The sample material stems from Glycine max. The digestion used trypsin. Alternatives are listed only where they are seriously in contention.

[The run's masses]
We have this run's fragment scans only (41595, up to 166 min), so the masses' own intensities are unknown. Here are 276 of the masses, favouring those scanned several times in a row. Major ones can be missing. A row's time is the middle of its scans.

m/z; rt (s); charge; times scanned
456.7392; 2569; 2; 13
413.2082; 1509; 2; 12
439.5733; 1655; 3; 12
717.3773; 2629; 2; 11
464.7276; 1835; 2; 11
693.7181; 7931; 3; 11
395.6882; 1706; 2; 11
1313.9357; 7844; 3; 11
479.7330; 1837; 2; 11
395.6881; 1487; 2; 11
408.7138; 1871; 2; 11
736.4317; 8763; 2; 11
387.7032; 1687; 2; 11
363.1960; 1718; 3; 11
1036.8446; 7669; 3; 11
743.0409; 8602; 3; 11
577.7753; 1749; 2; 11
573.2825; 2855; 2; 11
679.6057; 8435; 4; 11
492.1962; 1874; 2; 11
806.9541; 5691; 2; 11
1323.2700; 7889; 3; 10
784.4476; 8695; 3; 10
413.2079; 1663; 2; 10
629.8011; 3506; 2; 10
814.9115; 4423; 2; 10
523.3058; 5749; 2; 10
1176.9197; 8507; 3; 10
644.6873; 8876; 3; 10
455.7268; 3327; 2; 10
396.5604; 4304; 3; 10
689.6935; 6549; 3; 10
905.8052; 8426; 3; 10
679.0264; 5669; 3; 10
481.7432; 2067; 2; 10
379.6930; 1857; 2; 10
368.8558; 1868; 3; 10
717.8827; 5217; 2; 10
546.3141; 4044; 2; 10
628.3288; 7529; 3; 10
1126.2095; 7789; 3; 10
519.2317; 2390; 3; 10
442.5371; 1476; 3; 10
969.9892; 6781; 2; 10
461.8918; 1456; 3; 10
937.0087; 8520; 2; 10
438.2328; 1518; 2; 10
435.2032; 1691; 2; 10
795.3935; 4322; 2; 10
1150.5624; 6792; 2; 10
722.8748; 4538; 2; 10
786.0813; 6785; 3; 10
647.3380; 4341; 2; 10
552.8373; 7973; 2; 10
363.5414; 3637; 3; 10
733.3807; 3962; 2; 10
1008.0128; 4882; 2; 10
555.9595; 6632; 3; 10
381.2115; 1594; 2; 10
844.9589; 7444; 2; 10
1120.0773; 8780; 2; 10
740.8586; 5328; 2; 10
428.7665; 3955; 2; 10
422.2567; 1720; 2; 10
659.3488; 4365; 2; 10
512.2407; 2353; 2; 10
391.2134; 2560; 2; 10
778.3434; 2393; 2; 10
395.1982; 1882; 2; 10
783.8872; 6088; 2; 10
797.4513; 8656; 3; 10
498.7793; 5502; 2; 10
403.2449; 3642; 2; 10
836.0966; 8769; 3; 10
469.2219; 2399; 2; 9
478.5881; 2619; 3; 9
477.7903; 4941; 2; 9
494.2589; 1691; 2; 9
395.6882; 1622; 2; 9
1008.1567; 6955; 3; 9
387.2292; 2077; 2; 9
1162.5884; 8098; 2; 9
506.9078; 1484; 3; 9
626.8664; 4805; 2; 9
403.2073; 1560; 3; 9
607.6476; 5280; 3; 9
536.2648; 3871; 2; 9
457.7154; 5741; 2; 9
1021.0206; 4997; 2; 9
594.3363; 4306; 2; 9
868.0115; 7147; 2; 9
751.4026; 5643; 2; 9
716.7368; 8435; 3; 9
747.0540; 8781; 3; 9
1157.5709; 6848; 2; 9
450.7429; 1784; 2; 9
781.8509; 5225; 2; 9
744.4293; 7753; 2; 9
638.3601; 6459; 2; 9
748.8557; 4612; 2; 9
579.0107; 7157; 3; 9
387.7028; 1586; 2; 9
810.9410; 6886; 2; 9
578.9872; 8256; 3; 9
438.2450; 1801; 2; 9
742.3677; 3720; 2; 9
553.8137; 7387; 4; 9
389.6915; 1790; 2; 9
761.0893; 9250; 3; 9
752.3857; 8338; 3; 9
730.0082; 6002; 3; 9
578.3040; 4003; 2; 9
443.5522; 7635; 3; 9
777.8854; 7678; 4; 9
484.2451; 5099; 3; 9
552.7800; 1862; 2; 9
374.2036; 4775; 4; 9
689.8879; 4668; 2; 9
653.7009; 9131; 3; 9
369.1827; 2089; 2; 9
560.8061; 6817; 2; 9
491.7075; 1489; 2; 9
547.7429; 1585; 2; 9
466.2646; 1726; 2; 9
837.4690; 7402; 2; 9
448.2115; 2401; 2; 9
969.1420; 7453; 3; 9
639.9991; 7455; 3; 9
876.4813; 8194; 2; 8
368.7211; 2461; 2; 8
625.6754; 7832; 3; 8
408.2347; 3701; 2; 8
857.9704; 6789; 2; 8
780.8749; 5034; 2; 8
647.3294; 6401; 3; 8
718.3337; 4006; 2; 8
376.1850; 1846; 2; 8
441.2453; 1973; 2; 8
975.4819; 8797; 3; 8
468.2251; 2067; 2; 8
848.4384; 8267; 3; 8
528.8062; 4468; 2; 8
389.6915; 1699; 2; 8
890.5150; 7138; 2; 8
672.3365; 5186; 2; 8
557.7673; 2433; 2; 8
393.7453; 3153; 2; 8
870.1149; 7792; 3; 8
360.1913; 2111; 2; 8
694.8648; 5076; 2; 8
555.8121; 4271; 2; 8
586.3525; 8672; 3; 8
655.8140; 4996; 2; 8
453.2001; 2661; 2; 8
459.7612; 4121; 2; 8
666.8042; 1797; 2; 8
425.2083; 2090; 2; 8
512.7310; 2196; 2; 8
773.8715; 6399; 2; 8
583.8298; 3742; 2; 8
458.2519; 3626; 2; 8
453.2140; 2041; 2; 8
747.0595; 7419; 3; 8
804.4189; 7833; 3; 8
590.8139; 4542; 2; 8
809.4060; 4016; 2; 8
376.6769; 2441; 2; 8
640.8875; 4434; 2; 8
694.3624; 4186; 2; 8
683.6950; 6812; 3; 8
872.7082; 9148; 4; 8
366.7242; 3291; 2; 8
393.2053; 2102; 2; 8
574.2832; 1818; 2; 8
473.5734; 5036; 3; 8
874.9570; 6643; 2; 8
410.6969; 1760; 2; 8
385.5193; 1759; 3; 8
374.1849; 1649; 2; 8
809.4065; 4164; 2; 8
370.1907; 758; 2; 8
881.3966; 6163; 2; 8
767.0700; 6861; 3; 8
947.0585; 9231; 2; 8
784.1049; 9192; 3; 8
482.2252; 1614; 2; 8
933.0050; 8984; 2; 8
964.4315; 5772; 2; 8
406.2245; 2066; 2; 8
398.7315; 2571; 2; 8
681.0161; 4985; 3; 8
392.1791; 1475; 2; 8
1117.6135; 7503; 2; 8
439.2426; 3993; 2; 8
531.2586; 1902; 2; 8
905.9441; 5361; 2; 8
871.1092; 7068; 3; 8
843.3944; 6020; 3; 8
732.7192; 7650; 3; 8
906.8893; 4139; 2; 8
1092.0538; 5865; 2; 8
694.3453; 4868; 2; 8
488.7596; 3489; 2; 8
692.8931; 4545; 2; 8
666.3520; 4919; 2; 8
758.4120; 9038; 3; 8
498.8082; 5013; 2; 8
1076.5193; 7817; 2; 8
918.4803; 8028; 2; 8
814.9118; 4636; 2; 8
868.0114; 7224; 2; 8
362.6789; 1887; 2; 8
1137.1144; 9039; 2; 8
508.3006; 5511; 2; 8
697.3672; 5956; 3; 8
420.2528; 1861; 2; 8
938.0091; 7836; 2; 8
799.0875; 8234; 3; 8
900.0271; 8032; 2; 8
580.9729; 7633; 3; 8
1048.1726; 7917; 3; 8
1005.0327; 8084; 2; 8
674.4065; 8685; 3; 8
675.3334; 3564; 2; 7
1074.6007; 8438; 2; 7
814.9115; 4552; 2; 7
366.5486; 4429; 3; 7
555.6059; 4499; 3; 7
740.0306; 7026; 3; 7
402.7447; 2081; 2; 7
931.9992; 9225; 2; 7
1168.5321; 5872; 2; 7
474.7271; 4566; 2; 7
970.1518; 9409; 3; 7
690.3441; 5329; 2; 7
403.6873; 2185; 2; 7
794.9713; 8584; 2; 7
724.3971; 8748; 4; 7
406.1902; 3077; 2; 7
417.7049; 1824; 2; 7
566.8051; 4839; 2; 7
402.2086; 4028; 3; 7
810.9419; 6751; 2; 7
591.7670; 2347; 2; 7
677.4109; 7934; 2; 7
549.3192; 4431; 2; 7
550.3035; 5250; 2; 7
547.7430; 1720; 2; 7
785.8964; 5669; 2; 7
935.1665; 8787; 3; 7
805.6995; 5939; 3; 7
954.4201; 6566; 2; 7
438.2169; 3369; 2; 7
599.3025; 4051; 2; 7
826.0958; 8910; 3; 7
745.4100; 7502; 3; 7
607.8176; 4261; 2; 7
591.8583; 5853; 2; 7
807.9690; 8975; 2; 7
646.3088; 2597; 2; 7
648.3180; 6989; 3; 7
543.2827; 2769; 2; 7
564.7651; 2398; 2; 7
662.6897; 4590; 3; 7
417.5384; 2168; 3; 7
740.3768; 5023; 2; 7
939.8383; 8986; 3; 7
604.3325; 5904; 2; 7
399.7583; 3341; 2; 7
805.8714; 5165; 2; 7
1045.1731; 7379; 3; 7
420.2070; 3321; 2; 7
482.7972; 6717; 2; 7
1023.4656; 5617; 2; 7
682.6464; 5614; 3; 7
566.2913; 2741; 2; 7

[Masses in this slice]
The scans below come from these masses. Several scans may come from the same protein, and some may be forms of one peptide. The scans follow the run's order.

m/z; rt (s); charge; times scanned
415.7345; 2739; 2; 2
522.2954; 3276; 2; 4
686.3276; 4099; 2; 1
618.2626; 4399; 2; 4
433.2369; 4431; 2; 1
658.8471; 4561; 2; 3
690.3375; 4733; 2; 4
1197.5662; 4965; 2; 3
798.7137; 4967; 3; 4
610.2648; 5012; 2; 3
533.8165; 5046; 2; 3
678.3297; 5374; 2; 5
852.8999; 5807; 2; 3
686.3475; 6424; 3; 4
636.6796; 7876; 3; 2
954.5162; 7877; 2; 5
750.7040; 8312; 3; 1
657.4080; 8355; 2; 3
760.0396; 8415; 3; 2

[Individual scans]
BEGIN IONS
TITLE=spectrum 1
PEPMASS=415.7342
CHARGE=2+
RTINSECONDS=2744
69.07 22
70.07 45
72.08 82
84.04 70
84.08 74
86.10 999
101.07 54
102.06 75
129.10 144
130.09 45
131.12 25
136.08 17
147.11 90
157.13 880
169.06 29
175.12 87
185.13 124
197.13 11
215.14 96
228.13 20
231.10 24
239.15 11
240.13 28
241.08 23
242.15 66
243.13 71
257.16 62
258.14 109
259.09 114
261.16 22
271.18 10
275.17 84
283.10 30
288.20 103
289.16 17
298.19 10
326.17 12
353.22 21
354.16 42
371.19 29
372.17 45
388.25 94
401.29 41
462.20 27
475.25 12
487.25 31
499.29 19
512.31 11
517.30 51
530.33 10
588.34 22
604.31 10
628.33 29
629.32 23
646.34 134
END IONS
Sequence: AIEELQK
Probability: 0.75
Other candidates: ALEELQK, 0.15
Peak identities (first sequence): 147.11 -> y1 +K, 275.17 -> y2 +Q, 388.25 -> y3 +L, 517.30 -> y4 +E, 646.34 -> y5 +E, 185.13 -> b2 +AI, 129.10 -> y1-H2O, 130.09 -> y1-NH3, 257.16 -> y2-H2O, 258.14 -> y2-NH3, 499.29 -> y4-H2O, 628.33 -> y5-H2O, 157.13 -> a2, 215.14 -> int. IE-CO, 231.10 -> int. EE-CO, 241.08 -> int. EE-H2O, 242.15 -> int. LQ, 243.13 -> int. IE, 259.09 -> int. EE, 354.16 -> int. IEE-H2O, 371.19 -> int. ELQ, 372.17 -> int. IEE, 84.04 -> immonium E-H2O, 84.08 -> immonium K-NH3, 86.10 -> immonium L/I, 101.07 -> immonium Q, 102.06 -> immonium E

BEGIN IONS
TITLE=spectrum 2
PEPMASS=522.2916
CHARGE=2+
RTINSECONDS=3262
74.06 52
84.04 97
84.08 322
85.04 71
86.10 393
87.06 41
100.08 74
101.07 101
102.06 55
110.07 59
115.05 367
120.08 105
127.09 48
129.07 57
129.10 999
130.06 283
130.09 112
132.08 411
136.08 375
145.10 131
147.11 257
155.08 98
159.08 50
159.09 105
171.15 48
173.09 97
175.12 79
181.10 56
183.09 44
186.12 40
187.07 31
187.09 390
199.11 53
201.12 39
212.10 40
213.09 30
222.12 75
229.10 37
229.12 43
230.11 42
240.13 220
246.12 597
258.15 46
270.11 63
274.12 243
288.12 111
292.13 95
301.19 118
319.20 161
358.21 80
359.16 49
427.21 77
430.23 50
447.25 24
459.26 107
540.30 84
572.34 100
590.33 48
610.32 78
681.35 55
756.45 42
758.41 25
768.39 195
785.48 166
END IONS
Sequence: ATDAIITGPGK
Probability: 0.99
Peak identities: 147.11 -> y1 +K, 301.19 -> y3 +PG, 358.21 -> y4 +G, 459.26 -> y5 +T, 572.34 -> y6 +I, 173.09 -> b2 +AT, 288.12 -> b3 +D, 359.16 -> b4 +A, 129.10 -> y1-H2O, 130.09 -> y1-NH3, 186.12 -> y2-H2O, 155.08 -> b2-H2O, 270.11 -> b3-H2O, 145.10 -> a2, 212.10 -> int. GPG, 74.06 -> immonium T, 84.08 -> immonium K-NH3, 86.10 -> immonium L/I

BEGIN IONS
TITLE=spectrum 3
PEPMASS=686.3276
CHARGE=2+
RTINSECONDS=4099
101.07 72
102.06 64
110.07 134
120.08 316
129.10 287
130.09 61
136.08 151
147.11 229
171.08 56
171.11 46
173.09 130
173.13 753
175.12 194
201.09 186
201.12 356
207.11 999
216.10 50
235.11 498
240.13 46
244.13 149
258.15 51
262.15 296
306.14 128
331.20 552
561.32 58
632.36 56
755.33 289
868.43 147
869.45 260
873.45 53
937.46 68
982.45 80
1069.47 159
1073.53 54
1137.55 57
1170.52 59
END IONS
Sequence: SFAEASM[Oxidation]ATALEK
Probability: 0.99
Peak identities: 147.11 -> y1 +K, 561.32 -> y5, 632.36 -> y6 +A, 937.46 -> y9 +ASM[Oxidation], 1137.55 -> y11 +AE, 235.11 -> b2 +SF, 306.14 -> b3 +A, 129.10 -> y1-H2O, 130.09 -> y1-NH3, 258.15 -> y2-H2O, 207.11 -> a2, 244.13 -> int. ATA, 102.06 -> immonium E, 120.08 -> immonium F

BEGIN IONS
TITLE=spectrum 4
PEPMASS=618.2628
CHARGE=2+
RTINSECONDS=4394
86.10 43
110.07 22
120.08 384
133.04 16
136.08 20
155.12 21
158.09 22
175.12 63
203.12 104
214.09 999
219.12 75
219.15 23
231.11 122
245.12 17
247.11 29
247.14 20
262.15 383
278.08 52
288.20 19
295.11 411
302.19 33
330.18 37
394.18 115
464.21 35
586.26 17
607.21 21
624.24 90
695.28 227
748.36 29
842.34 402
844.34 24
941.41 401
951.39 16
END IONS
Sequence: FM[Oxidation]VFAC[Carbamidomethyl]SDSR
Probability: 0.99
Peak identities: 175.12 -> y1 +R, 262.15 -> y2 +S, 464.21 -> y4 +SD, 624.24 -> y5 +C[Carbamidomethyl], 695.28 -> y6 +A, 842.34 -> y7 +F, 941.41 -> y8 +V, 295.11 -> b2 +FM[Oxidation], 394.18 -> b3 +V, 158.09 -> y1-NH3, 245.12 -> y2-NH3, 607.21 -> y5-NH3, 231.11 -> b2-CH4SO, 330.18 -> b3-CH4SO, 219.12 -> int. M[Oxidation]V-CO, 219.15 -> int. VF-CO, 247.11 -> int. M[Oxidation]V, 247.14 -> int. VF, 120.08 -> immonium F, 133.04 -> immonium C(cam)

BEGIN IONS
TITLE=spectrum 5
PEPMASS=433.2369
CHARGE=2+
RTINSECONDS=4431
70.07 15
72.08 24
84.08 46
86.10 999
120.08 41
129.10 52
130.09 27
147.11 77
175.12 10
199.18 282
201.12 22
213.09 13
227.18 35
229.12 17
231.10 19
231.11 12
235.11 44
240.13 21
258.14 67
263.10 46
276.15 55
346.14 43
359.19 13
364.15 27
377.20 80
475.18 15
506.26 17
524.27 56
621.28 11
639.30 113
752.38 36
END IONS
Sequence: LLDFTEK
Probability: 0.99
Peak identities: 147.11 -> y1 +K, 276.15 -> y2 +E, 377.20 -> y3 +T, 524.27 -> y4 +F, 639.30 -> y5 +D, 752.38 -> y6 +L, 227.18 -> b2 +LL, 129.10 -> y1-H2O, 130.09 -> y1-NH3, 258.14 -> y2-H2O, 359.19 -> y3-H2O, 506.26 -> y4-H2O, 621.28 -> y5-H2O, 199.18 -> a2, 201.12 -> int. LD-CO, 213.09 -> int. TE-H2O, 229.12 -> int. LD, 231.10 -> int. TE, 235.11 -> int. DF-CO, 263.10 -> int. DF, 346.14 -> int. DFT-H2O, 364.15 -> int. DFT, 84.08 -> immonium K-NH3, 86.10 -> immonium L/I, 120.08 -> immonium F

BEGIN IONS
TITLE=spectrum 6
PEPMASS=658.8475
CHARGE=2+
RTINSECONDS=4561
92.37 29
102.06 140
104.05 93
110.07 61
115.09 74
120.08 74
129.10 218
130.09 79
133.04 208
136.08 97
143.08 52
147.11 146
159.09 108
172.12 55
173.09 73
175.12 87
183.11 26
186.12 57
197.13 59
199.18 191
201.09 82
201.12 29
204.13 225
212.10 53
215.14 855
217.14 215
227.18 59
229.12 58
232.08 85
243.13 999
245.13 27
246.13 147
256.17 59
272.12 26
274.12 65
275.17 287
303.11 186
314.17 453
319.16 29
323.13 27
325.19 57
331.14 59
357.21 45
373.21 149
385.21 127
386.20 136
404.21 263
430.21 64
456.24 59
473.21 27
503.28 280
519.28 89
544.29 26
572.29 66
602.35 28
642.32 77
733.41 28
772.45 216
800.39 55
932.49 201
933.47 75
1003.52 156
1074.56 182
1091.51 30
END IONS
Sequence: LEAAC[Carbamidomethyl]IGVVEAGK
Probability: 0.99
Peak identities: 147.11 -> y1 +K, 204.13 -> y2 +G, 275.17 -> y3 +A, 404.21 -> y4 +E, 503.28 -> y5 +V, 602.35 -> y6 +V, 772.45 -> y8 +IG, 932.49 -> y9 +C[Carbamidomethyl], 1003.52 -> y10 +A, 1074.56 -> y11 +A, 243.13 -> b2 +LE, 314.17 -> b3 +A, 385.21 -> b4 +A, 129.10 -> y1-H2O, 130.09 -> y1-NH3, 186.12 -> y2-H2O, 386.20 -> y4-H2O, 215.14 -> a2, 357.21 -> a4, 115.09 -> int. AA-CO, 143.08 -> int. AA, 173.09 -> int. EA-CO, 201.09 -> int. EA, 201.12 -> int. VE-CO, 229.12 -> int. VE, 232.08 -> int. AC[Carbamidomethyl], 246.13 -> int. C[Carbamidomethyl]I-CO, 256.17 -> int. GVV, 272.12 -> int. EAA, 274.12 -> int. C[Carbamidomethyl]I, 303.11 -> int. AAC[Carbamidomethyl], 331.14 -> int. C[Carbamidomethyl]IG, 430.21 -> int. C[Carbamidomethyl]IGV, 102.06 -> immonium E, 133.04 -> immonium C(cam)

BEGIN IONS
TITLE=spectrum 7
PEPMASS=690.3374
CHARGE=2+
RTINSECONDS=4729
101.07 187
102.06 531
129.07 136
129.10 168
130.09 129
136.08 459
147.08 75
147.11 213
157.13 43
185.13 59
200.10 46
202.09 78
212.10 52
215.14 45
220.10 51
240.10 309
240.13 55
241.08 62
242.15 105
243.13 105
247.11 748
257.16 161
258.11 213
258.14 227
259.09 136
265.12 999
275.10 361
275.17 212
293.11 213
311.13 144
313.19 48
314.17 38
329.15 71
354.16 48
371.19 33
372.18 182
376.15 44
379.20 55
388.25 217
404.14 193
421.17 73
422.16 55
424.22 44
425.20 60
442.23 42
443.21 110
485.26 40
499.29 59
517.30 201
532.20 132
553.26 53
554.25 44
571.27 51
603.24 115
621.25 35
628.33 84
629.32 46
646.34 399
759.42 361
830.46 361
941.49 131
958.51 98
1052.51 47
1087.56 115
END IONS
Sequence: EYEQAIEELQK
Probability: 0.99
Peak identities: 147.11 -> y1 +K, 275.17 -> y2 +Q, 388.25 -> y3 +L, 517.30 -> y4 +E, 646.34 -> y5 +E, 759.42 -> y6 +I, 830.46 -> y7 +A, 958.51 -> y8 +Q, 1087.56 -> y9 +E, 293.11 -> b2 +EY, 422.16 -> b3 +E, 621.25 -> b5 +QA, 129.10 -> y1-H2O, 130.09 -> y1-NH3, 257.16 -> y2-H2O, 258.14 -> y2-NH3, 499.29 -> y4-H2O, 628.33 -> y5-H2O, 629.32 -> y5-NH3, 941.49 -> y8-NH3, 275.10 -> b2-H2O, 404.14 -> b3-H2O, 532.20 -> b4-H2O, 603.24 -> b5-H2O, 102.06 -> a1, 265.12 -> a2, 157.13 -> int. AI-CO, 185.13 -> int. AI, 200.10 -> int. QA, 215.14 -> int. IE-CO, 240.10 -> int. EQ-H2O, 241.08 -> int. EE-H2O, 242.15 -> int. LQ, 243.13 -> int. IE, 258.11 -> int. EQ, 259.09 -> int. EE, 311.13 -> int. EQA-H2O, 313.19 -> int. QAI, 314.17 -> int. AIE, 329.15 -> int. EQA, 354.16 -> int. IEE-H2O, 371.19 -> int. ELQ, 372.18 -> int. IEE, 421.17 -> int. YEQ, 442.23 -> int. EQAI, 443.21 -> int. AIEE, 485.26 -> int. IEEL, 101.07 -> immonium Q, 136.08 -> immonium Y

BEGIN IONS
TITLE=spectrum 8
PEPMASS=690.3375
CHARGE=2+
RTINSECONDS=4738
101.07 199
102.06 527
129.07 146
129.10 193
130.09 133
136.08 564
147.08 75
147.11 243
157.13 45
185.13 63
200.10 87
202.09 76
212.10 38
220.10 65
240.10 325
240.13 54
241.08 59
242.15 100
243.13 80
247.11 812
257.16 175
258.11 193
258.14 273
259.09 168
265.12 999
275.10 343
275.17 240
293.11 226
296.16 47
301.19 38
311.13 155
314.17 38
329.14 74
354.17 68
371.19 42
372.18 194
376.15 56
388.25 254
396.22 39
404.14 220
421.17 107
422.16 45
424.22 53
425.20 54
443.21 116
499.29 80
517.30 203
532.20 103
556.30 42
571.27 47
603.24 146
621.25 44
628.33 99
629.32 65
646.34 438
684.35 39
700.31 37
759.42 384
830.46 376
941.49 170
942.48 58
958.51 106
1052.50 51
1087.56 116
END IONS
The same precursor as scan 7 and at about the same time. Shared peaks include scan 7's y2, y3, y4, y5, y6, y7, y8 and y9.
Sequence: EYEQAIEELQK
Probability: 0.99
Peak identities: 147.11 -> y1 +K, 275.17 -> y2 +Q, 388.25 -> y3 +L, 517.30 -> y4 +E, 646.34 -> y5 +E, 759.42 -> y6 +I, 830.46 -> y7 +A, 958.51 -> y8 +Q, 1087.56 -> y9 +E, 293.11 -> b2 +EY, 422.16 -> b3 +E, 621.25 -> b5 +QA, 129.10 -> y1-H2O, 130.09 -> y1-NH3, 257.16 -> y2-H2O, 258.14 -> y2-NH3, 499.29 -> y4-H2O, 628.33 -> y5-H2O, 629.32 -> y5-NH3, 941.49 -> y8-NH3, 275.10 -> b2-H2O, 404.14 -> b3-H2O, 532.20 -> b4-H2O, 603.24 -> b5-H2O, 102.06 -> a1, 265.12 -> a2, 157.13 -> int. AI-CO, 185.13 -> int. AI, 200.10 -> int. QA, 240.10 -> int. EQ-H2O, 241.08 -> int. EE-H2O, 242.15 -> int. LQ, 243.13 -> int. IE, 258.11 -> int. EQ, 259.09 -> int. EE, 296.16 -> int. AIE-H2O, 311.13 -> int. EQA-H2O, 314.17 -> int. AIE, 329.14 -> int. EQA, 354.17 -> int. IEE-H2O, 371.19 -> int. ELQ, 372.18 -> int. IEE, 421.17 -> int. YEQ, 443.21 -> int. AIEE, 101.07 -> immonium Q, 136.08 -> immonium Y

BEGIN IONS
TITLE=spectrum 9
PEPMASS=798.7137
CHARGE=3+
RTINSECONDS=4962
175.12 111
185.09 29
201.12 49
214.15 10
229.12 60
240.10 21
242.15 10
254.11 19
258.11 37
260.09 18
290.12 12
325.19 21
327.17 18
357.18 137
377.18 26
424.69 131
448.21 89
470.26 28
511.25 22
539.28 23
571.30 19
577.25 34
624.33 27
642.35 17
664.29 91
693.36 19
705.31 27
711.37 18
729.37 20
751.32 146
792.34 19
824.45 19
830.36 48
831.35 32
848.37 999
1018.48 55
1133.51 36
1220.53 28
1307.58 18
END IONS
Sequence: VEQITASLGTSSSDGIPSSEASDR
Probability: 0.99
Peak identities: 175.12 -> y1 +R, 377.18 -> y3 +SD, 448.21 -> y4 +A, 577.25 -> y5 +E, 664.29 -> y6 +S, 751.32 -> y7 +S, 848.37 -> y8 +P, 424.69 -> y8^2, 1018.48 -> y10 +GI, 1133.51 -> y11 +D, 1220.53 -> y12 +S, 1307.58 -> y13 +S, 229.12 -> b2 +VE, 357.18 -> b3 +Q, 470.26 -> b4 +I, 571.30 -> b5 +T, 642.35 -> b6 +A, 729.37 -> b7 +S, 830.36 -> y8-H2O, 831.35 -> y8-NH3, 624.33 -> b6-H2O, 711.37 -> b7-H2O, 824.45 -> b8-H2O, 201.12 -> a2, 185.09 -> int. PS, 214.15 -> int. QI-CO, 240.10 -> int. EQ-H2O, 242.15 -> int. QI, 258.11 -> int. EQ, 260.09 -> int. SDG

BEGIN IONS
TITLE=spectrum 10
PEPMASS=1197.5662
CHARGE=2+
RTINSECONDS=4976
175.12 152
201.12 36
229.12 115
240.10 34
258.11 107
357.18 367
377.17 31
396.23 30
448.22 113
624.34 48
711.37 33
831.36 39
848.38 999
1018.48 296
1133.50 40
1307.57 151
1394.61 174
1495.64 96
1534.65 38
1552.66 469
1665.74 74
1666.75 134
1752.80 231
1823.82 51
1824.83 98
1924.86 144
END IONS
Same neutral mass as scan 9, in a different charge state and at about the same time. Recurring here: that scan's b3, y1, y3, y4, y8, y10, y11 and y13.
Sequence: VEQITASLGTSSSDGIPSSEASDR
Probability: 0.99
Peak identities: 175.12 -> y1 +R, 377.17 -> y3 +SD, 448.22 -> y4 +A, 848.38 -> y8, 1018.48 -> y10 +GI, 1133.50 -> y11 +D, 1307.57 -> y13 +SS, 1394.61 -> y14 +S, 1495.64 -> y15 +T, 1552.66 -> y16 +G, 1665.74 -> y17 +L, 1752.80 -> y18 +S, 1823.82 -> y19 +A, 1924.86 -> y20 +T, 229.12 -> b2 +VE, 357.18 -> b3 +Q, 831.36 -> y8-NH3, 1534.65 -> y16-H2O, 624.34 -> b6-H2O, 711.37 -> b7-H2O, 201.12 -> a2, 240.10 -> int. EQ-H2O, 258.11 -> int. EQ, 1824.83 -> y19 isotope

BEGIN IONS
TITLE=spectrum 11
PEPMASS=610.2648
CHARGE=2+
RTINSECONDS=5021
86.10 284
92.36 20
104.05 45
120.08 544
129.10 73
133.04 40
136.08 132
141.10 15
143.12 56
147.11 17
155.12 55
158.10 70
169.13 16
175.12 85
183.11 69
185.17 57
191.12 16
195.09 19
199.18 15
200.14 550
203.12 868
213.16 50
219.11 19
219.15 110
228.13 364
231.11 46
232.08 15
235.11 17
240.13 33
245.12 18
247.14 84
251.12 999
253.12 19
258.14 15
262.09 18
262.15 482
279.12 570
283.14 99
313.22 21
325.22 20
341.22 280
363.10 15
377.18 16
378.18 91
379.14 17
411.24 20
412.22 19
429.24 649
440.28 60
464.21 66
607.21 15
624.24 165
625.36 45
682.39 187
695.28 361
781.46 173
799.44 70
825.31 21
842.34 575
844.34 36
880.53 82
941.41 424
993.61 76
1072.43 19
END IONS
Relative to scan 4, the neutral mass is about 16.00 Da lighter. Recurring here: scan 4's y1, y2, y4, y5, y6, y7 and y8. Moved by the same mass: scan 4's b2 to 279.12, b3 to 378.18.
Sequence: FMVFAC[Carbamidomethyl]SDSR
Probability: 0.99
Peak identities: 175.12 -> y1 +R, 262.15 -> y2 +S, 377.18 -> y3 +D, 464.21 -> y4 +S, 624.24 -> y5 +C[Carbamidomethyl], 695.28 -> y6 +A, 842.34 -> y7 +F, 941.41 -> y8 +V, 279.12 -> b2 +FM, 378.18 -> b3 +V, 245.12 -> y2-NH3, 607.21 -> y5-NH3, 825.31 -> y7-NH3, 251.12 -> a2, 191.12 -> int. FA-CO, 219.11 -> int. FA, 219.15 -> int. VF-CO, 231.11 -> int. MV, 232.08 -> int. AC[Carbamidomethyl], 247.14 -> int. VF, 363.10 -> int. C[Carbamidomethyl]SD, 379.14 -> int. FAC[Carbamidomethyl], 104.05 -> immonium M, 120.08 -> immonium F, 133.04 -> immonium C(cam)
Likely interfering peptide: NILVVGPVPGQK/2 at m/z 610.87, with 147.11 -> y1, 228.13 -> b2, 341.22 -> b3, 429.24 -> y4, 440.28 -> b4, 625.36 -> y6, 682.39 -> y7, 781.46 -> y8, 880.53 -> y9

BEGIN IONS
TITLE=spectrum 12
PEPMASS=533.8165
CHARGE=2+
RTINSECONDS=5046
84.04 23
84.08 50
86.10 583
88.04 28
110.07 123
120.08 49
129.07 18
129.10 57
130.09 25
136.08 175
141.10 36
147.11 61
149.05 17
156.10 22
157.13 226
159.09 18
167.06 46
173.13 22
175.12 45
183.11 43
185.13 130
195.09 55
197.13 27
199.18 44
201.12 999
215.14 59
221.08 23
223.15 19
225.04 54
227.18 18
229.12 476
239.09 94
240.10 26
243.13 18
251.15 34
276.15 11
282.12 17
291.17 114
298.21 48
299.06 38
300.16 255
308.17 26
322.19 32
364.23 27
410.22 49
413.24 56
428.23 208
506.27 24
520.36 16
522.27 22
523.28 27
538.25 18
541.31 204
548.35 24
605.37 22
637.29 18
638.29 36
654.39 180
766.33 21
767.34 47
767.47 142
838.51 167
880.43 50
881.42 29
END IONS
Sequence: DLALILHGSK
Probability: 0.99
Peak identities: 147.11 -> y1 +K, 291.17 -> y3 +GS, 428.23 -> y4 +H, 541.31 -> y5 +L, 654.39 -> y6 +I, 767.47 -> y7 +L, 838.51 -> y8 +A, 229.12 -> b2 +DL, 300.16 -> b3 +A, 413.24 -> b4 +L, 129.10 -> y1-H2O, 130.09 -> y1-NH3, 410.22 -> y4-H2O, 88.04 -> a1, 201.12 -> a2, 195.09 -> int. HG, 199.18 -> int. LI-CO, 223.15 -> int. LH-CO, 227.18 -> int. LI, 251.15 -> int. LH, 282.12 -> int. HGS, 308.17 -> int. LHG, 364.23 -> int. ILH, 84.08 -> immonium K-NH3, 86.10 -> immonium L/I, 110.07 -> immonium H
Likely interfering peptide: ALLEDAEFR/2 at m/z 532.28, with 175.12 -> y1, 185.13 -> b2, 298.21 -> b3, 322.19 -> y2, 522.27 -> y4, 637.29 -> y5, 766.33 -> y6

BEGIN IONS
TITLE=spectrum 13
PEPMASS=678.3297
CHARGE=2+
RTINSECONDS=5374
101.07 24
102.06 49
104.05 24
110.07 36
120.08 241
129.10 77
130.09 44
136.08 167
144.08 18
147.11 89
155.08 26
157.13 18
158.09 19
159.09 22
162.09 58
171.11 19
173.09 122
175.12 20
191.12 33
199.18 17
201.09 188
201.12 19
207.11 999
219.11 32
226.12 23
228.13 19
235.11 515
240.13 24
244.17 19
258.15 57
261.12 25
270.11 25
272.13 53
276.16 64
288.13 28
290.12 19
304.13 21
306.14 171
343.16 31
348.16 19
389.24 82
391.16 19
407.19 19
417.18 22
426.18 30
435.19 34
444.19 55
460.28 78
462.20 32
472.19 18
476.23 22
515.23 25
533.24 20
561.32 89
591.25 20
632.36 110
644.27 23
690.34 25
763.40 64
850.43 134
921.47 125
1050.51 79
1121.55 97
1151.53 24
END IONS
Relative to scan 3, this peptide measures about 16.00 Da lighter. Recurring here: scan 3's b2, b3, y1, y5 and y6. Moved by the same mass: scan 3's y9 to 921.47, y11 to 1121.55.
Sequence: SFAEASMATALEK
Probability: 0.99
Peak identities: 147.11 -> y1 +K, 276.16 -> y2 +E, 389.24 -> y3 +L, 460.28 -> y4 +A, 561.32 -> y5 +T, 632.36 -> y6 +A, 763.40 -> y7 +M, 850.43 -> y8 +S, 921.47 -> y9 +A, 1050.51 -> y10 +E, 1121.55 -> y11 +A, 235.11 -> b2 +SF, 306.14 -> b3 +A, 435.19 -> b4 +E, 129.10 -> y1-H2O, 130.09 -> y1-NH3, 258.15 -> y2-H2O, 288.13 -> b3-H2O, 417.18 -> b4-H2O, 207.11 -> a2, 407.19 -> a4, 155.08 -> int. AT-H2O, 173.09 -> int. AT, 191.12 -> int. FA-CO, 201.09 -> int. AE, 219.11 -> int. FA, 290.12 -> int. ASM, 304.13 -> int. MAT, 348.16 -> int. FAE, 391.16 -> int. SMAT, 102.06 -> immonium E, 104.05 -> immonium M, 120.08 -> immonium F

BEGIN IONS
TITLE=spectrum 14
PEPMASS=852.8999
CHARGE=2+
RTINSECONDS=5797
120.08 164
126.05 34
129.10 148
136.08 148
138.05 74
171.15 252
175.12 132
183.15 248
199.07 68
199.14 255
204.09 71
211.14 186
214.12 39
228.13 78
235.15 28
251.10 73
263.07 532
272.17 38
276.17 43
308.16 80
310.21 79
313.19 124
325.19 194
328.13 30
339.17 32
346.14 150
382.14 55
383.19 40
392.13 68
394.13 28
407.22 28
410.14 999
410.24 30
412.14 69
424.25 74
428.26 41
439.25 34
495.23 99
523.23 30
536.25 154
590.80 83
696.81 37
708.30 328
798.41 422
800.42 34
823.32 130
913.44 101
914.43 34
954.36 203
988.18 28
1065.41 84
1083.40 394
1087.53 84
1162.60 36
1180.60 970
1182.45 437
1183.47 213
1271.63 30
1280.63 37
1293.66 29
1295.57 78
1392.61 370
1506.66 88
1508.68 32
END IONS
Sequence: VVNPIVEMDGDEMTR
Probability: 0.99
Peak identities: 175.12 -> y1 +R, 276.17 -> y2 +T, 536.25 -> y4 +EM, 708.30 -> y6 +GD, 823.32 -> y7 +D, 954.36 -> y8 +M, 1083.40 -> y9 +E, 1295.57 -> y11 +IV, 1392.61 -> y12 +P, 696.81 -> y12^2, 1506.66 -> y13 +N, 199.14 -> b2 +VV, 313.19 -> b3 +N, 410.24 -> b4 +P, 1065.41 -> y9-H2O, 171.15 -> a2, 310.21 -> int. PIV, 325.19 -> int. NPI, 439.25 -> int. PIVE

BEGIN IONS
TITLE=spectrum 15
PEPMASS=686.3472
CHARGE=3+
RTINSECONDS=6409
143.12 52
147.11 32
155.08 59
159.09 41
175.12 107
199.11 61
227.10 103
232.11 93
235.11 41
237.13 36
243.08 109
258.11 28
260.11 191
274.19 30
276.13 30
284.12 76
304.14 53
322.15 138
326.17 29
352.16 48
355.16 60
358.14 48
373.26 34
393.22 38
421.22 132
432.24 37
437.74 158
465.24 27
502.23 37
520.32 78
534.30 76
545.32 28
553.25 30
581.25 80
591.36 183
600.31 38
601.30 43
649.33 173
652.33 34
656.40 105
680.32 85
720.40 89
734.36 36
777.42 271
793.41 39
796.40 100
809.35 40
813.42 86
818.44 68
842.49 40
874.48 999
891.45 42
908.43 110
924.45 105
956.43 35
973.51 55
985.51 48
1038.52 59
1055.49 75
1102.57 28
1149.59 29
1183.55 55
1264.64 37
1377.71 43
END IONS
Sequence: VC[Carbamidomethyl]PSHVLDFQPGEAFVVR
Probability: 0.99
Peak identities: 175.12 -> y1 +R, 274.19 -> y2 +V, 373.26 -> y3 +V, 520.32 -> y4 +F, 591.36 -> y5 +A, 720.40 -> y6 +E, 777.42 -> y7 +G, 874.48 -> y8 +P, 437.74 -> y8^2, 1264.64 -> y11 +DFQ, 1377.71 -> y12 +L, 260.11 -> b2 +VC[Carbamidomethyl], 581.25 -> b5 +PSH, 680.32 -> b6 +V, 793.41 -> b7 +L, 908.43 -> b8 +D, 1055.49 -> b9 +F, 1183.55 -> b10 +Q, 985.51 -> y9-NH3, 232.11 -> a2, 652.33 -> a6, 155.08 -> int. PG, 237.13 -> int. HV, 258.11 -> int. GEA, 276.13 -> int. FQ, 284.12 -> int. PGE, 304.14 -> int. PSH-H2O, 322.15 -> int. PSH, 355.16 -> int. PGEA, 421.22 -> int. PSHV, 465.24 -> int. HVLD, 502.23 -> int. PGEAF, 534.30 -> int. PSHVL, 601.30 -> int. PGEAFV, 649.33 -> int. PSHVLD

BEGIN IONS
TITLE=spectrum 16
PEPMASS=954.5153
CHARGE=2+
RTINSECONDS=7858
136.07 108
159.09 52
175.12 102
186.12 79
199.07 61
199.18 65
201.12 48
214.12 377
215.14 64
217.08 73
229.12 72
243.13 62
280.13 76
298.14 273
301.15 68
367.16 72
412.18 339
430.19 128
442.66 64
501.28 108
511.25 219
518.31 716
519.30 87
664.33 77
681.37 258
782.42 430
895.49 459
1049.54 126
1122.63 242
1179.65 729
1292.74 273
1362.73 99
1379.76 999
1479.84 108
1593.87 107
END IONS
Sequence: ESVNVSLGNLLTYPFVR
Probability: 0.99
Peak identities: 175.12 -> y1 +R, 518.31 -> y4 +PFV, 681.37 -> y5 +Y, 782.42 -> y6 +T, 895.49 -> y7 +L, 1122.63 -> y9 +NL, 1179.65 -> y10 +G, 1292.74 -> y11 +L, 1379.76 -> y12 +S, 217.08 -> b2 +ES, 430.19 -> b4 +VN, 501.28 -> y4-NH3, 1362.73 -> y12-NH3, 199.07 -> b2-H2O, 298.14 -> b3-H2O, 412.18 -> b4-H2O, 511.25 -> b5-H2O, 186.12 -> int. VN-CO, 201.12 -> int. SL, 214.12 -> int. VN, 215.14 -> int. LT, 301.15 -> int. SVN, 136.07 -> immonium Y

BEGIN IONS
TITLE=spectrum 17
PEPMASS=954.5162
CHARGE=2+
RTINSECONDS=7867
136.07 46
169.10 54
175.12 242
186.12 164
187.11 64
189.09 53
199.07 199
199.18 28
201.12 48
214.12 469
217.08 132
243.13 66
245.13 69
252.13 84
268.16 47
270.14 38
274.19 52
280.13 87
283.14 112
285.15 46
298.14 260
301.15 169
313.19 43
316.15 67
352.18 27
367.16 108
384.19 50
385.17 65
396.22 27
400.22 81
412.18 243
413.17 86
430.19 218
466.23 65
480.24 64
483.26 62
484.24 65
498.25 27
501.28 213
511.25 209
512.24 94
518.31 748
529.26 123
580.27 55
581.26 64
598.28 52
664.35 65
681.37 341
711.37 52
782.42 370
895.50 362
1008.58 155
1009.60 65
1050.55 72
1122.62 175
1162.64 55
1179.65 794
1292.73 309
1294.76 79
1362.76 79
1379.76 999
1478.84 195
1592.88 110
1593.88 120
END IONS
The same precursor as scan 16 and at about the same time. Shared peaks include that scan's y4, y5, y6, y7, y9, y10, y11 and y12.
Sequence: ESVNVSLGNLLTYPFVR
Probability: 0.99
Peak identities: 175.12 -> y1 +R, 274.19 -> y2 +V, 518.31 -> y4 +PF, 681.37 -> y5 +Y, 782.42 -> y6 +T, 895.50 -> y7 +L, 1008.58 -> y8 +L, 1122.62 -> y9 +N, 1179.65 -> y10 +G, 1292.73 -> y11 +L, 1379.76 -> y12 +S, 1478.84 -> y13 +V, 1592.88 -> y14 +N, 217.08 -> b2 +ES, 316.15 -> b3 +V, 430.19 -> b4 +N, 529.26 -> b5 +V, 501.28 -> y4-NH3, 199.07 -> b2-H2O, 298.14 -> b3-H2O, 412.18 -> b4-H2O, 413.17 -> b4-NH3, 511.25 -> b5-H2O, 512.24 -> b5-NH3, 598.28 -> b6-H2O, 711.37 -> b7-H2O, 189.09 -> a2, 169.10 -> int. SV-H2O, 186.12 -> int. VN-CO, 187.11 -> int. SV, 201.12 -> int. SL, 214.12 -> int. VN, 245.13 -> int. PF, 283.14 -> int. SVN-H2O, 285.15 -> int. LGN, 301.15 -> int. SVN, 313.19 -> int. VNV, 136.07 -> immonium Y, 1593.88 -> y14 isotope

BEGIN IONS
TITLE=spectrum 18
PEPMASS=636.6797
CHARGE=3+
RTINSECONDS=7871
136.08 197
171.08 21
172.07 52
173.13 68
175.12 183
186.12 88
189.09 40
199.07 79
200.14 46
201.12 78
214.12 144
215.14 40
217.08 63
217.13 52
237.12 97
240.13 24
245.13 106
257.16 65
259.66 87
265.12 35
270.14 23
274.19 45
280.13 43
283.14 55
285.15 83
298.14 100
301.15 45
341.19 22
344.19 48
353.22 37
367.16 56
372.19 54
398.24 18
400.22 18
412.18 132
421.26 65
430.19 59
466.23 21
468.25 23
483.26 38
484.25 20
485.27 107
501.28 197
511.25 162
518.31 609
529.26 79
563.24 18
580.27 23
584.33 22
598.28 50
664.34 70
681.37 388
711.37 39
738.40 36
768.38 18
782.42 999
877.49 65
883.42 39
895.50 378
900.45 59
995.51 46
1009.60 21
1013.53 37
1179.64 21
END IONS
Same neutral mass as scan 17, in a different charge state and at about the same time. Shared peaks include scan 17's b5, y1, y2, y4, y5, y6, y7 and y10.
Sequence: ESVNVSLGNLLTYPFVR
Probability: 0.99
Peak identities: 175.12 -> y1 +R, 274.19 -> y2 +V, 421.26 -> y3 +F, 518.31 -> y4 +P, 259.66 -> y4^2, 681.37 -> y5 +Y, 341.19 -> y5^2, 782.42 -> y6 +T, 895.50 -> y7 +L, 1179.64 -> y10 +GNL, 217.08 -> b2 +ES, 430.19 -> b4 +VN, 529.26 -> b5 +V, 900.45 -> b9, 1013.53 -> b10 +L, 257.16 -> y2-NH3, 501.28 -> y4-NH3, 664.34 -> y5-NH3, 877.49 -> y7-H2O, 199.07 -> b2-H2O, 298.14 -> b3-H2O, 412.18 -> b4-H2O, 511.25 -> b5-H2O, 598.28 -> b6-H2O, 711.37 -> b7-H2O, 768.38 -> b8-H2O, 883.42 -> b9-NH3, 995.51 -> b10-H2O, 189.09 -> a2, 172.07 -> int. GN, 173.13 -> int. SL-CO, 186.12 -> int. VN-CO, 201.12 -> int. SL, 214.12 -> int. VN, 215.14 -> int. LT, 217.13 -> int. PF-CO, 237.12 -> int. TY-CO, 245.13 -> int. PF, 265.12 -> int. TY, 283.14 -> int. SVN-H2O, 285.15 -> int. LGN, 301.15 -> int. SVN, 344.19 -> int. PFV, 372.19 -> int. SLGN, 398.24 -> int. LGNL, 400.22 -> int. SVNV, 136.08 -> immonium Y

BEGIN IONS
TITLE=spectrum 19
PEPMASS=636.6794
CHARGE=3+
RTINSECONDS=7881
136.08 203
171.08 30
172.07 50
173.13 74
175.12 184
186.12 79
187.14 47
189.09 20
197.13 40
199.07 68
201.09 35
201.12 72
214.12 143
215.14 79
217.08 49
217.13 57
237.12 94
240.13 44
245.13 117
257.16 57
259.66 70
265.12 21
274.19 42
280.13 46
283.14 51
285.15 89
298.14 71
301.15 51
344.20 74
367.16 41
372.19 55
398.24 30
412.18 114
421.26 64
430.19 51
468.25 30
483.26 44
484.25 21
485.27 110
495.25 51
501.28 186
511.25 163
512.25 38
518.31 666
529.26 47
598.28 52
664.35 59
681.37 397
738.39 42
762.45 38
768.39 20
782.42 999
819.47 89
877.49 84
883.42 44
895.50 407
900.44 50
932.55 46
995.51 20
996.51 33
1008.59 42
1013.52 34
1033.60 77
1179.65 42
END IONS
The same neutral mass as scan 16, in a different charge state and at about the same time. Recurring here: scan 16's b2, b4, y1, y4, y5, y6, y7 and y10.
Sequence: ESVNVSLGNLLTYPFVR
Probability: 0.99
Peak identities: 175.12 -> y1 +R, 274.19 -> y2 +V, 421.26 -> y3 +F, 518.31 -> y4 +P, 259.66 -> y4^2, 681.37 -> y5 +Y, 782.42 -> y6 +T, 895.50 -> y7 +L, 1008.59 -> y8 +L, 1179.65 -> y10 +GN, 217.08 -> b2 +ES, 430.19 -> b4 +VN, 529.26 -> b5 +V, 900.44 -> b9, 1013.52 -> b10 +L, 257.16 -> y2-NH3, 501.28 -> y4-NH3, 664.35 -> y5-NH3, 877.49 -> y7-H2O, 199.07 -> b2-H2O, 298.14 -> b3-H2O, 412.18 -> b4-H2O, 511.25 -> b5-H2O, 598.28 -> b6-H2O, 768.39 -> b8-H2O, 995.51 -> b10-H2O, 189.09 -> a2, 172.07 -> int. GN, 173.13 -> int. SL-CO, 186.12 -> int. VN-CO, 187.14 -> int. LT-CO, 197.13 -> int. LT-H2O, 201.12 -> int. SL, 214.12 -> int. VN, 215.14 -> int. LT, 217.13 -> int. PF-CO, 237.12 -> int. TY-CO, 245.13 -> int. PF, 265.12 -> int. TY, 283.14 -> int. SVN-H2O, 285.15 -> int. LGN, 301.15 -> int. SVN, 344.20 -> int. PFV, 372.19 -> int. SLGN, 398.24 -> int. LGNL, 136.08 -> immonium Y

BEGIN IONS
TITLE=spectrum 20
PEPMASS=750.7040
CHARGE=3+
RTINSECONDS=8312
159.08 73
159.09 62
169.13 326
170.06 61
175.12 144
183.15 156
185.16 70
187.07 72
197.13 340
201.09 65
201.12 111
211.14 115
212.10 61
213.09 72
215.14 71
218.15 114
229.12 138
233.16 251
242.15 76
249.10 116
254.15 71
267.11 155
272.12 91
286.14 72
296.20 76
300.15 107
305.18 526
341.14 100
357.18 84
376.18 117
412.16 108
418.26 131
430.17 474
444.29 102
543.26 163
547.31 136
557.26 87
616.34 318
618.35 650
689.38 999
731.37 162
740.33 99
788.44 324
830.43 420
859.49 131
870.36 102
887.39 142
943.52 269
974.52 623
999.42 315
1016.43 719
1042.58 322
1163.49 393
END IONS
Sequence: EHYLNTEEFIDAVAAELSAK
Probability: 0.99
Peak identities: 218.15 -> y2 +AK, 305.18 -> y3 +S, 418.26 -> y4 +L, 547.31 -> y5 +E, 618.35 -> y6 +A, 689.38 -> y7 +A, 788.44 -> y8 +V, 859.49 -> y9 +A, 974.52 -> y10 +D, 267.11 -> b2 +EH, 430.17 -> b3 +Y, 543.26 -> b4 +L, 887.39 -> b7 +NTE, 1016.43 -> b8 +E, 1163.49 -> b9 +F, 201.12 -> y2-NH3, 249.10 -> b2-H2O, 412.16 -> b3-H2O, 740.33 -> b6-H2O, 870.36 -> b7-NH3, 999.42 -> b8-NH3, 159.08 -> int. SA, 187.07 -> int. DA, 201.09 -> int. AE, 229.12 -> int. ID, 242.15 -> int. AVA, 272.12 -> int. AAE, 286.14 -> int. DAV, 300.15 -> int. IDA, 357.18 -> int. DAVA, 376.18 -> int. FID

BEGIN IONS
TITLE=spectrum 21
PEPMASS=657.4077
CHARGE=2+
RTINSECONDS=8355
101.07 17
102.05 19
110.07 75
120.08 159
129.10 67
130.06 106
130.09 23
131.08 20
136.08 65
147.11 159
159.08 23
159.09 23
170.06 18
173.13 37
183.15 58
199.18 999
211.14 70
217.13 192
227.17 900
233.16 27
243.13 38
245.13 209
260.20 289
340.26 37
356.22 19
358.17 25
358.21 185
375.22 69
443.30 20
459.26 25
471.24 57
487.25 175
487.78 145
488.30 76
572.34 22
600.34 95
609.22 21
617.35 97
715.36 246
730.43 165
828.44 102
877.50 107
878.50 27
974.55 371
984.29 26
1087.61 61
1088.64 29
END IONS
Sequence: LILPFLELDIK
Probability: 0.99
Peak identities: 147.11 -> y1 +K, 260.20 -> y2 +I, 375.22 -> y3 +D, 617.35 -> y5 +EL, 730.43 -> y6 +L, 877.50 -> y7 +F, 974.55 -> y8 +P, 487.78 -> y8^2, 227.17 -> b2 +LI, 340.26 -> b3 +L, 129.10 -> y1-H2O, 130.09 -> y1-NH3, 199.18 -> a2, 183.15 -> int. LP-CO, 211.14 -> int. LP, 217.13 -> int. PF-CO, 243.13 -> int. LE, 245.13 -> int. PF, 356.22 -> int. LEL, 358.21 -> int. LPF, 471.24 -> int. LELD, 487.25 -> int. PFLE, 600.34 -> int. PFLEL, 715.36 -> int. PFLELD, 102.05 -> immonium E, 120.08 -> immonium F

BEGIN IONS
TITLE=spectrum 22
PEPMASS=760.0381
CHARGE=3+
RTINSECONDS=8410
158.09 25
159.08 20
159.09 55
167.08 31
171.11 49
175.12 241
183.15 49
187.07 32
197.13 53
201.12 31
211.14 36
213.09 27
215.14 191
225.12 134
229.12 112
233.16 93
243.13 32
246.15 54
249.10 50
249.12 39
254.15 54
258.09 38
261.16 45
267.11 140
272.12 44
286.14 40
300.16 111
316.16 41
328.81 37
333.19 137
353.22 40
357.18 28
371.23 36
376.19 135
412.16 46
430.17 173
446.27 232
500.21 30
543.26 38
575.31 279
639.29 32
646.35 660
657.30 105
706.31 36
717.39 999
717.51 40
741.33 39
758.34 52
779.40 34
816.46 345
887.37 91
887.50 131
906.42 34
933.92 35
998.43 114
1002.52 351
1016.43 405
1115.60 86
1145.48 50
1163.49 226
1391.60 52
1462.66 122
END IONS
Sequence: EHYLNTEEFIDAVAAELSAR
Probability: 0.99
Peak identities: 175.12 -> y1 +R, 246.15 -> y2 +A, 333.19 -> y3 +S, 446.27 -> y4 +L, 575.31 -> y5 +E, 646.35 -> y6 +A, 717.39 -> y7 +A, 816.46 -> y8 +V, 887.50 -> y9 +A, 1002.52 -> y10 +D, 1115.60 -> y11 +I, 267.11 -> b2 +EH, 430.17 -> b3 +Y, 543.26 -> b4 +L, 657.30 -> b5 +N, 758.34 -> b6 +T, 1016.43 -> b8 +EE, 1163.49 -> b9 +F, 1391.60 -> b11 +ID, 1462.66 -> b12 +A, 158.09 -> y1-NH3, 316.16 -> y3-NH3, 249.10 -> b2-H2O, 412.16 -> b3-H2O, 639.29 -> b5-H2O, 998.43 -> b8-H2O, 500.21 -> b8-NH3^2, 1145.48 -> b9-H2O, 159.08 -> int. SA, 171.11 -> int. AV, 187.07 -> int. DA, 201.12 -> int. LS, 215.14 -> int. EL-CO, 225.12 -> int. EL-H2O, 229.12 -> int. ID, 233.16 -> int. FI-CO, 243.13 -> int. EL, 261.16 -> int. FI, 272.12 -> int. AAE, 286.14 -> int. DAV, 300.16 -> int. IDA, 357.18 -> int. DAVA, 376.19 -> int. FID

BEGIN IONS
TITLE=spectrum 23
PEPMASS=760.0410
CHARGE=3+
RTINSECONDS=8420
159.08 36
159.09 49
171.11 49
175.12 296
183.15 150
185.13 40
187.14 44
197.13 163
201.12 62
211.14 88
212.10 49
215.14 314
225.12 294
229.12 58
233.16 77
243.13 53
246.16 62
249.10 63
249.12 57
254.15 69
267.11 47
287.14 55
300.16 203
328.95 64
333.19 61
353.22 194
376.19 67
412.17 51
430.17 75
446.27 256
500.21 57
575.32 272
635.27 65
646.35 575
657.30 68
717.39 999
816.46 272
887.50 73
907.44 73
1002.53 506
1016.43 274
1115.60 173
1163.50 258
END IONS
Same precursor as scan 22 and at about the same time. Shared peaks include that scan's y4, y5, y6, y7, y8, y9, y10 and y11.
Sequence: EHYLNTEEFIDAVAAELSAR
Probability: 0.99
Peak identities: 175.12 -> y1 +R, 246.16 -> y2 +A, 333.19 -> y3 +S, 446.27 -> y4 +L, 575.32 -> y5 +E, 646.35 -> y6 +A, 717.39 -> y7 +A, 816.46 -> y8 +V, 887.50 -> y9 +A, 1002.53 -> y10 +D, 1115.60 -> y11 +I, 267.11 -> b2 +EH, 430.17 -> b3 +Y, 657.30 -> b5 +LN, 1016.43 -> b8 +TEE, 1163.50 -> b9 +F, 249.10 -> b2-H2O, 412.17 -> b3-H2O, 500.21 -> b8-NH3^2, 159.08 -> int. SA, 171.11 -> int. AV, 201.12 -> int. LS, 215.14 -> int. EL-CO, 225.12 -> int. EL-H2O, 229.12 -> int. ID, 243.13 -> int. EL, 300.16 -> int. IDA, 376.19 -> int. FID

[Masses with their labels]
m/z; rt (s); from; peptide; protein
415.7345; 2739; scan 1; AIEELQK (I or L uncertain); Carbonic anhydrase (I1N5Q1)
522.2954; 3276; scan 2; ATDAIITGPGK; a variant or close relative of IDH1
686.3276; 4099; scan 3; SFAEASM[Oxidation]ATALEK; IDH1
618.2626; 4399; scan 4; FM[Oxidation]VFAC[Carbamidomethyl]SDSR; Carbonic anhydrase (I1N5Q1)
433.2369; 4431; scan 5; LLDFTEK; IDH1
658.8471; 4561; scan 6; LEAAC[Carbamidomethyl]IGVVEAGK; IDH1
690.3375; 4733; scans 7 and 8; EYEQAIEELQK; Carbonic anhydrase (I1N5Q1)
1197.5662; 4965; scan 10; VEQITASLGTSSSDGIPSSEASDR; Carbonic anhydrase (I1N5Q1)
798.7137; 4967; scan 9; VEQITASLGTSSSDGIPSSEASDR; Carbonic anhydrase (I1N5Q1)
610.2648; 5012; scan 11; FMVFAC[Carbamidomethyl]SDSR; Carbonic anhydrase (I1N5Q1)
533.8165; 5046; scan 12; DLALILHGSK; IDH1
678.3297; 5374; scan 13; SFAEASMATALEK; IDH1
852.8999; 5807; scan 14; VVNPIVEMDGDEMTR; a variant or close relative of IDH1
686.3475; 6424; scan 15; VC[Carbamidomethyl]PSHVLDFQPGEAFVVR; Carbonic anhydrase (I1N5Q1)
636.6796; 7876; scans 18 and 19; ESVNVSLGNLLTYPFVR; a variant or close relative of Carbonic anhydrase (I1N5Q1)
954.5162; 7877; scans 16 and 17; ESVNVSLGNLLTYPFVR; a variant or close relative of Carbonic anhydrase (I1N5Q1)
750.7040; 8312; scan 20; EHYLNTEEFIDAVAAELSAK; a variant or close relative of IDH1
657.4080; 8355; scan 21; LILPFLELDIK; IDH1
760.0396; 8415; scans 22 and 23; EHYLNTEEFIDAVAAELSAR; IDH1

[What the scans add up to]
- Scans 1, 4, 7, 8, 9, 10, 11, 15, 16, 17, 18 and 19: 6 peptides of Carbonic anhydrase (LOC100781868, I1N5Q1) or of its close relatives.
- Scans 2, 3, 5, 6, 12, 13, 14, 20, 21, 22 and 23: 9 peptides of Isocitrate dehydrogenase [NADP] (IDH1, Q06197) or of its close relatives.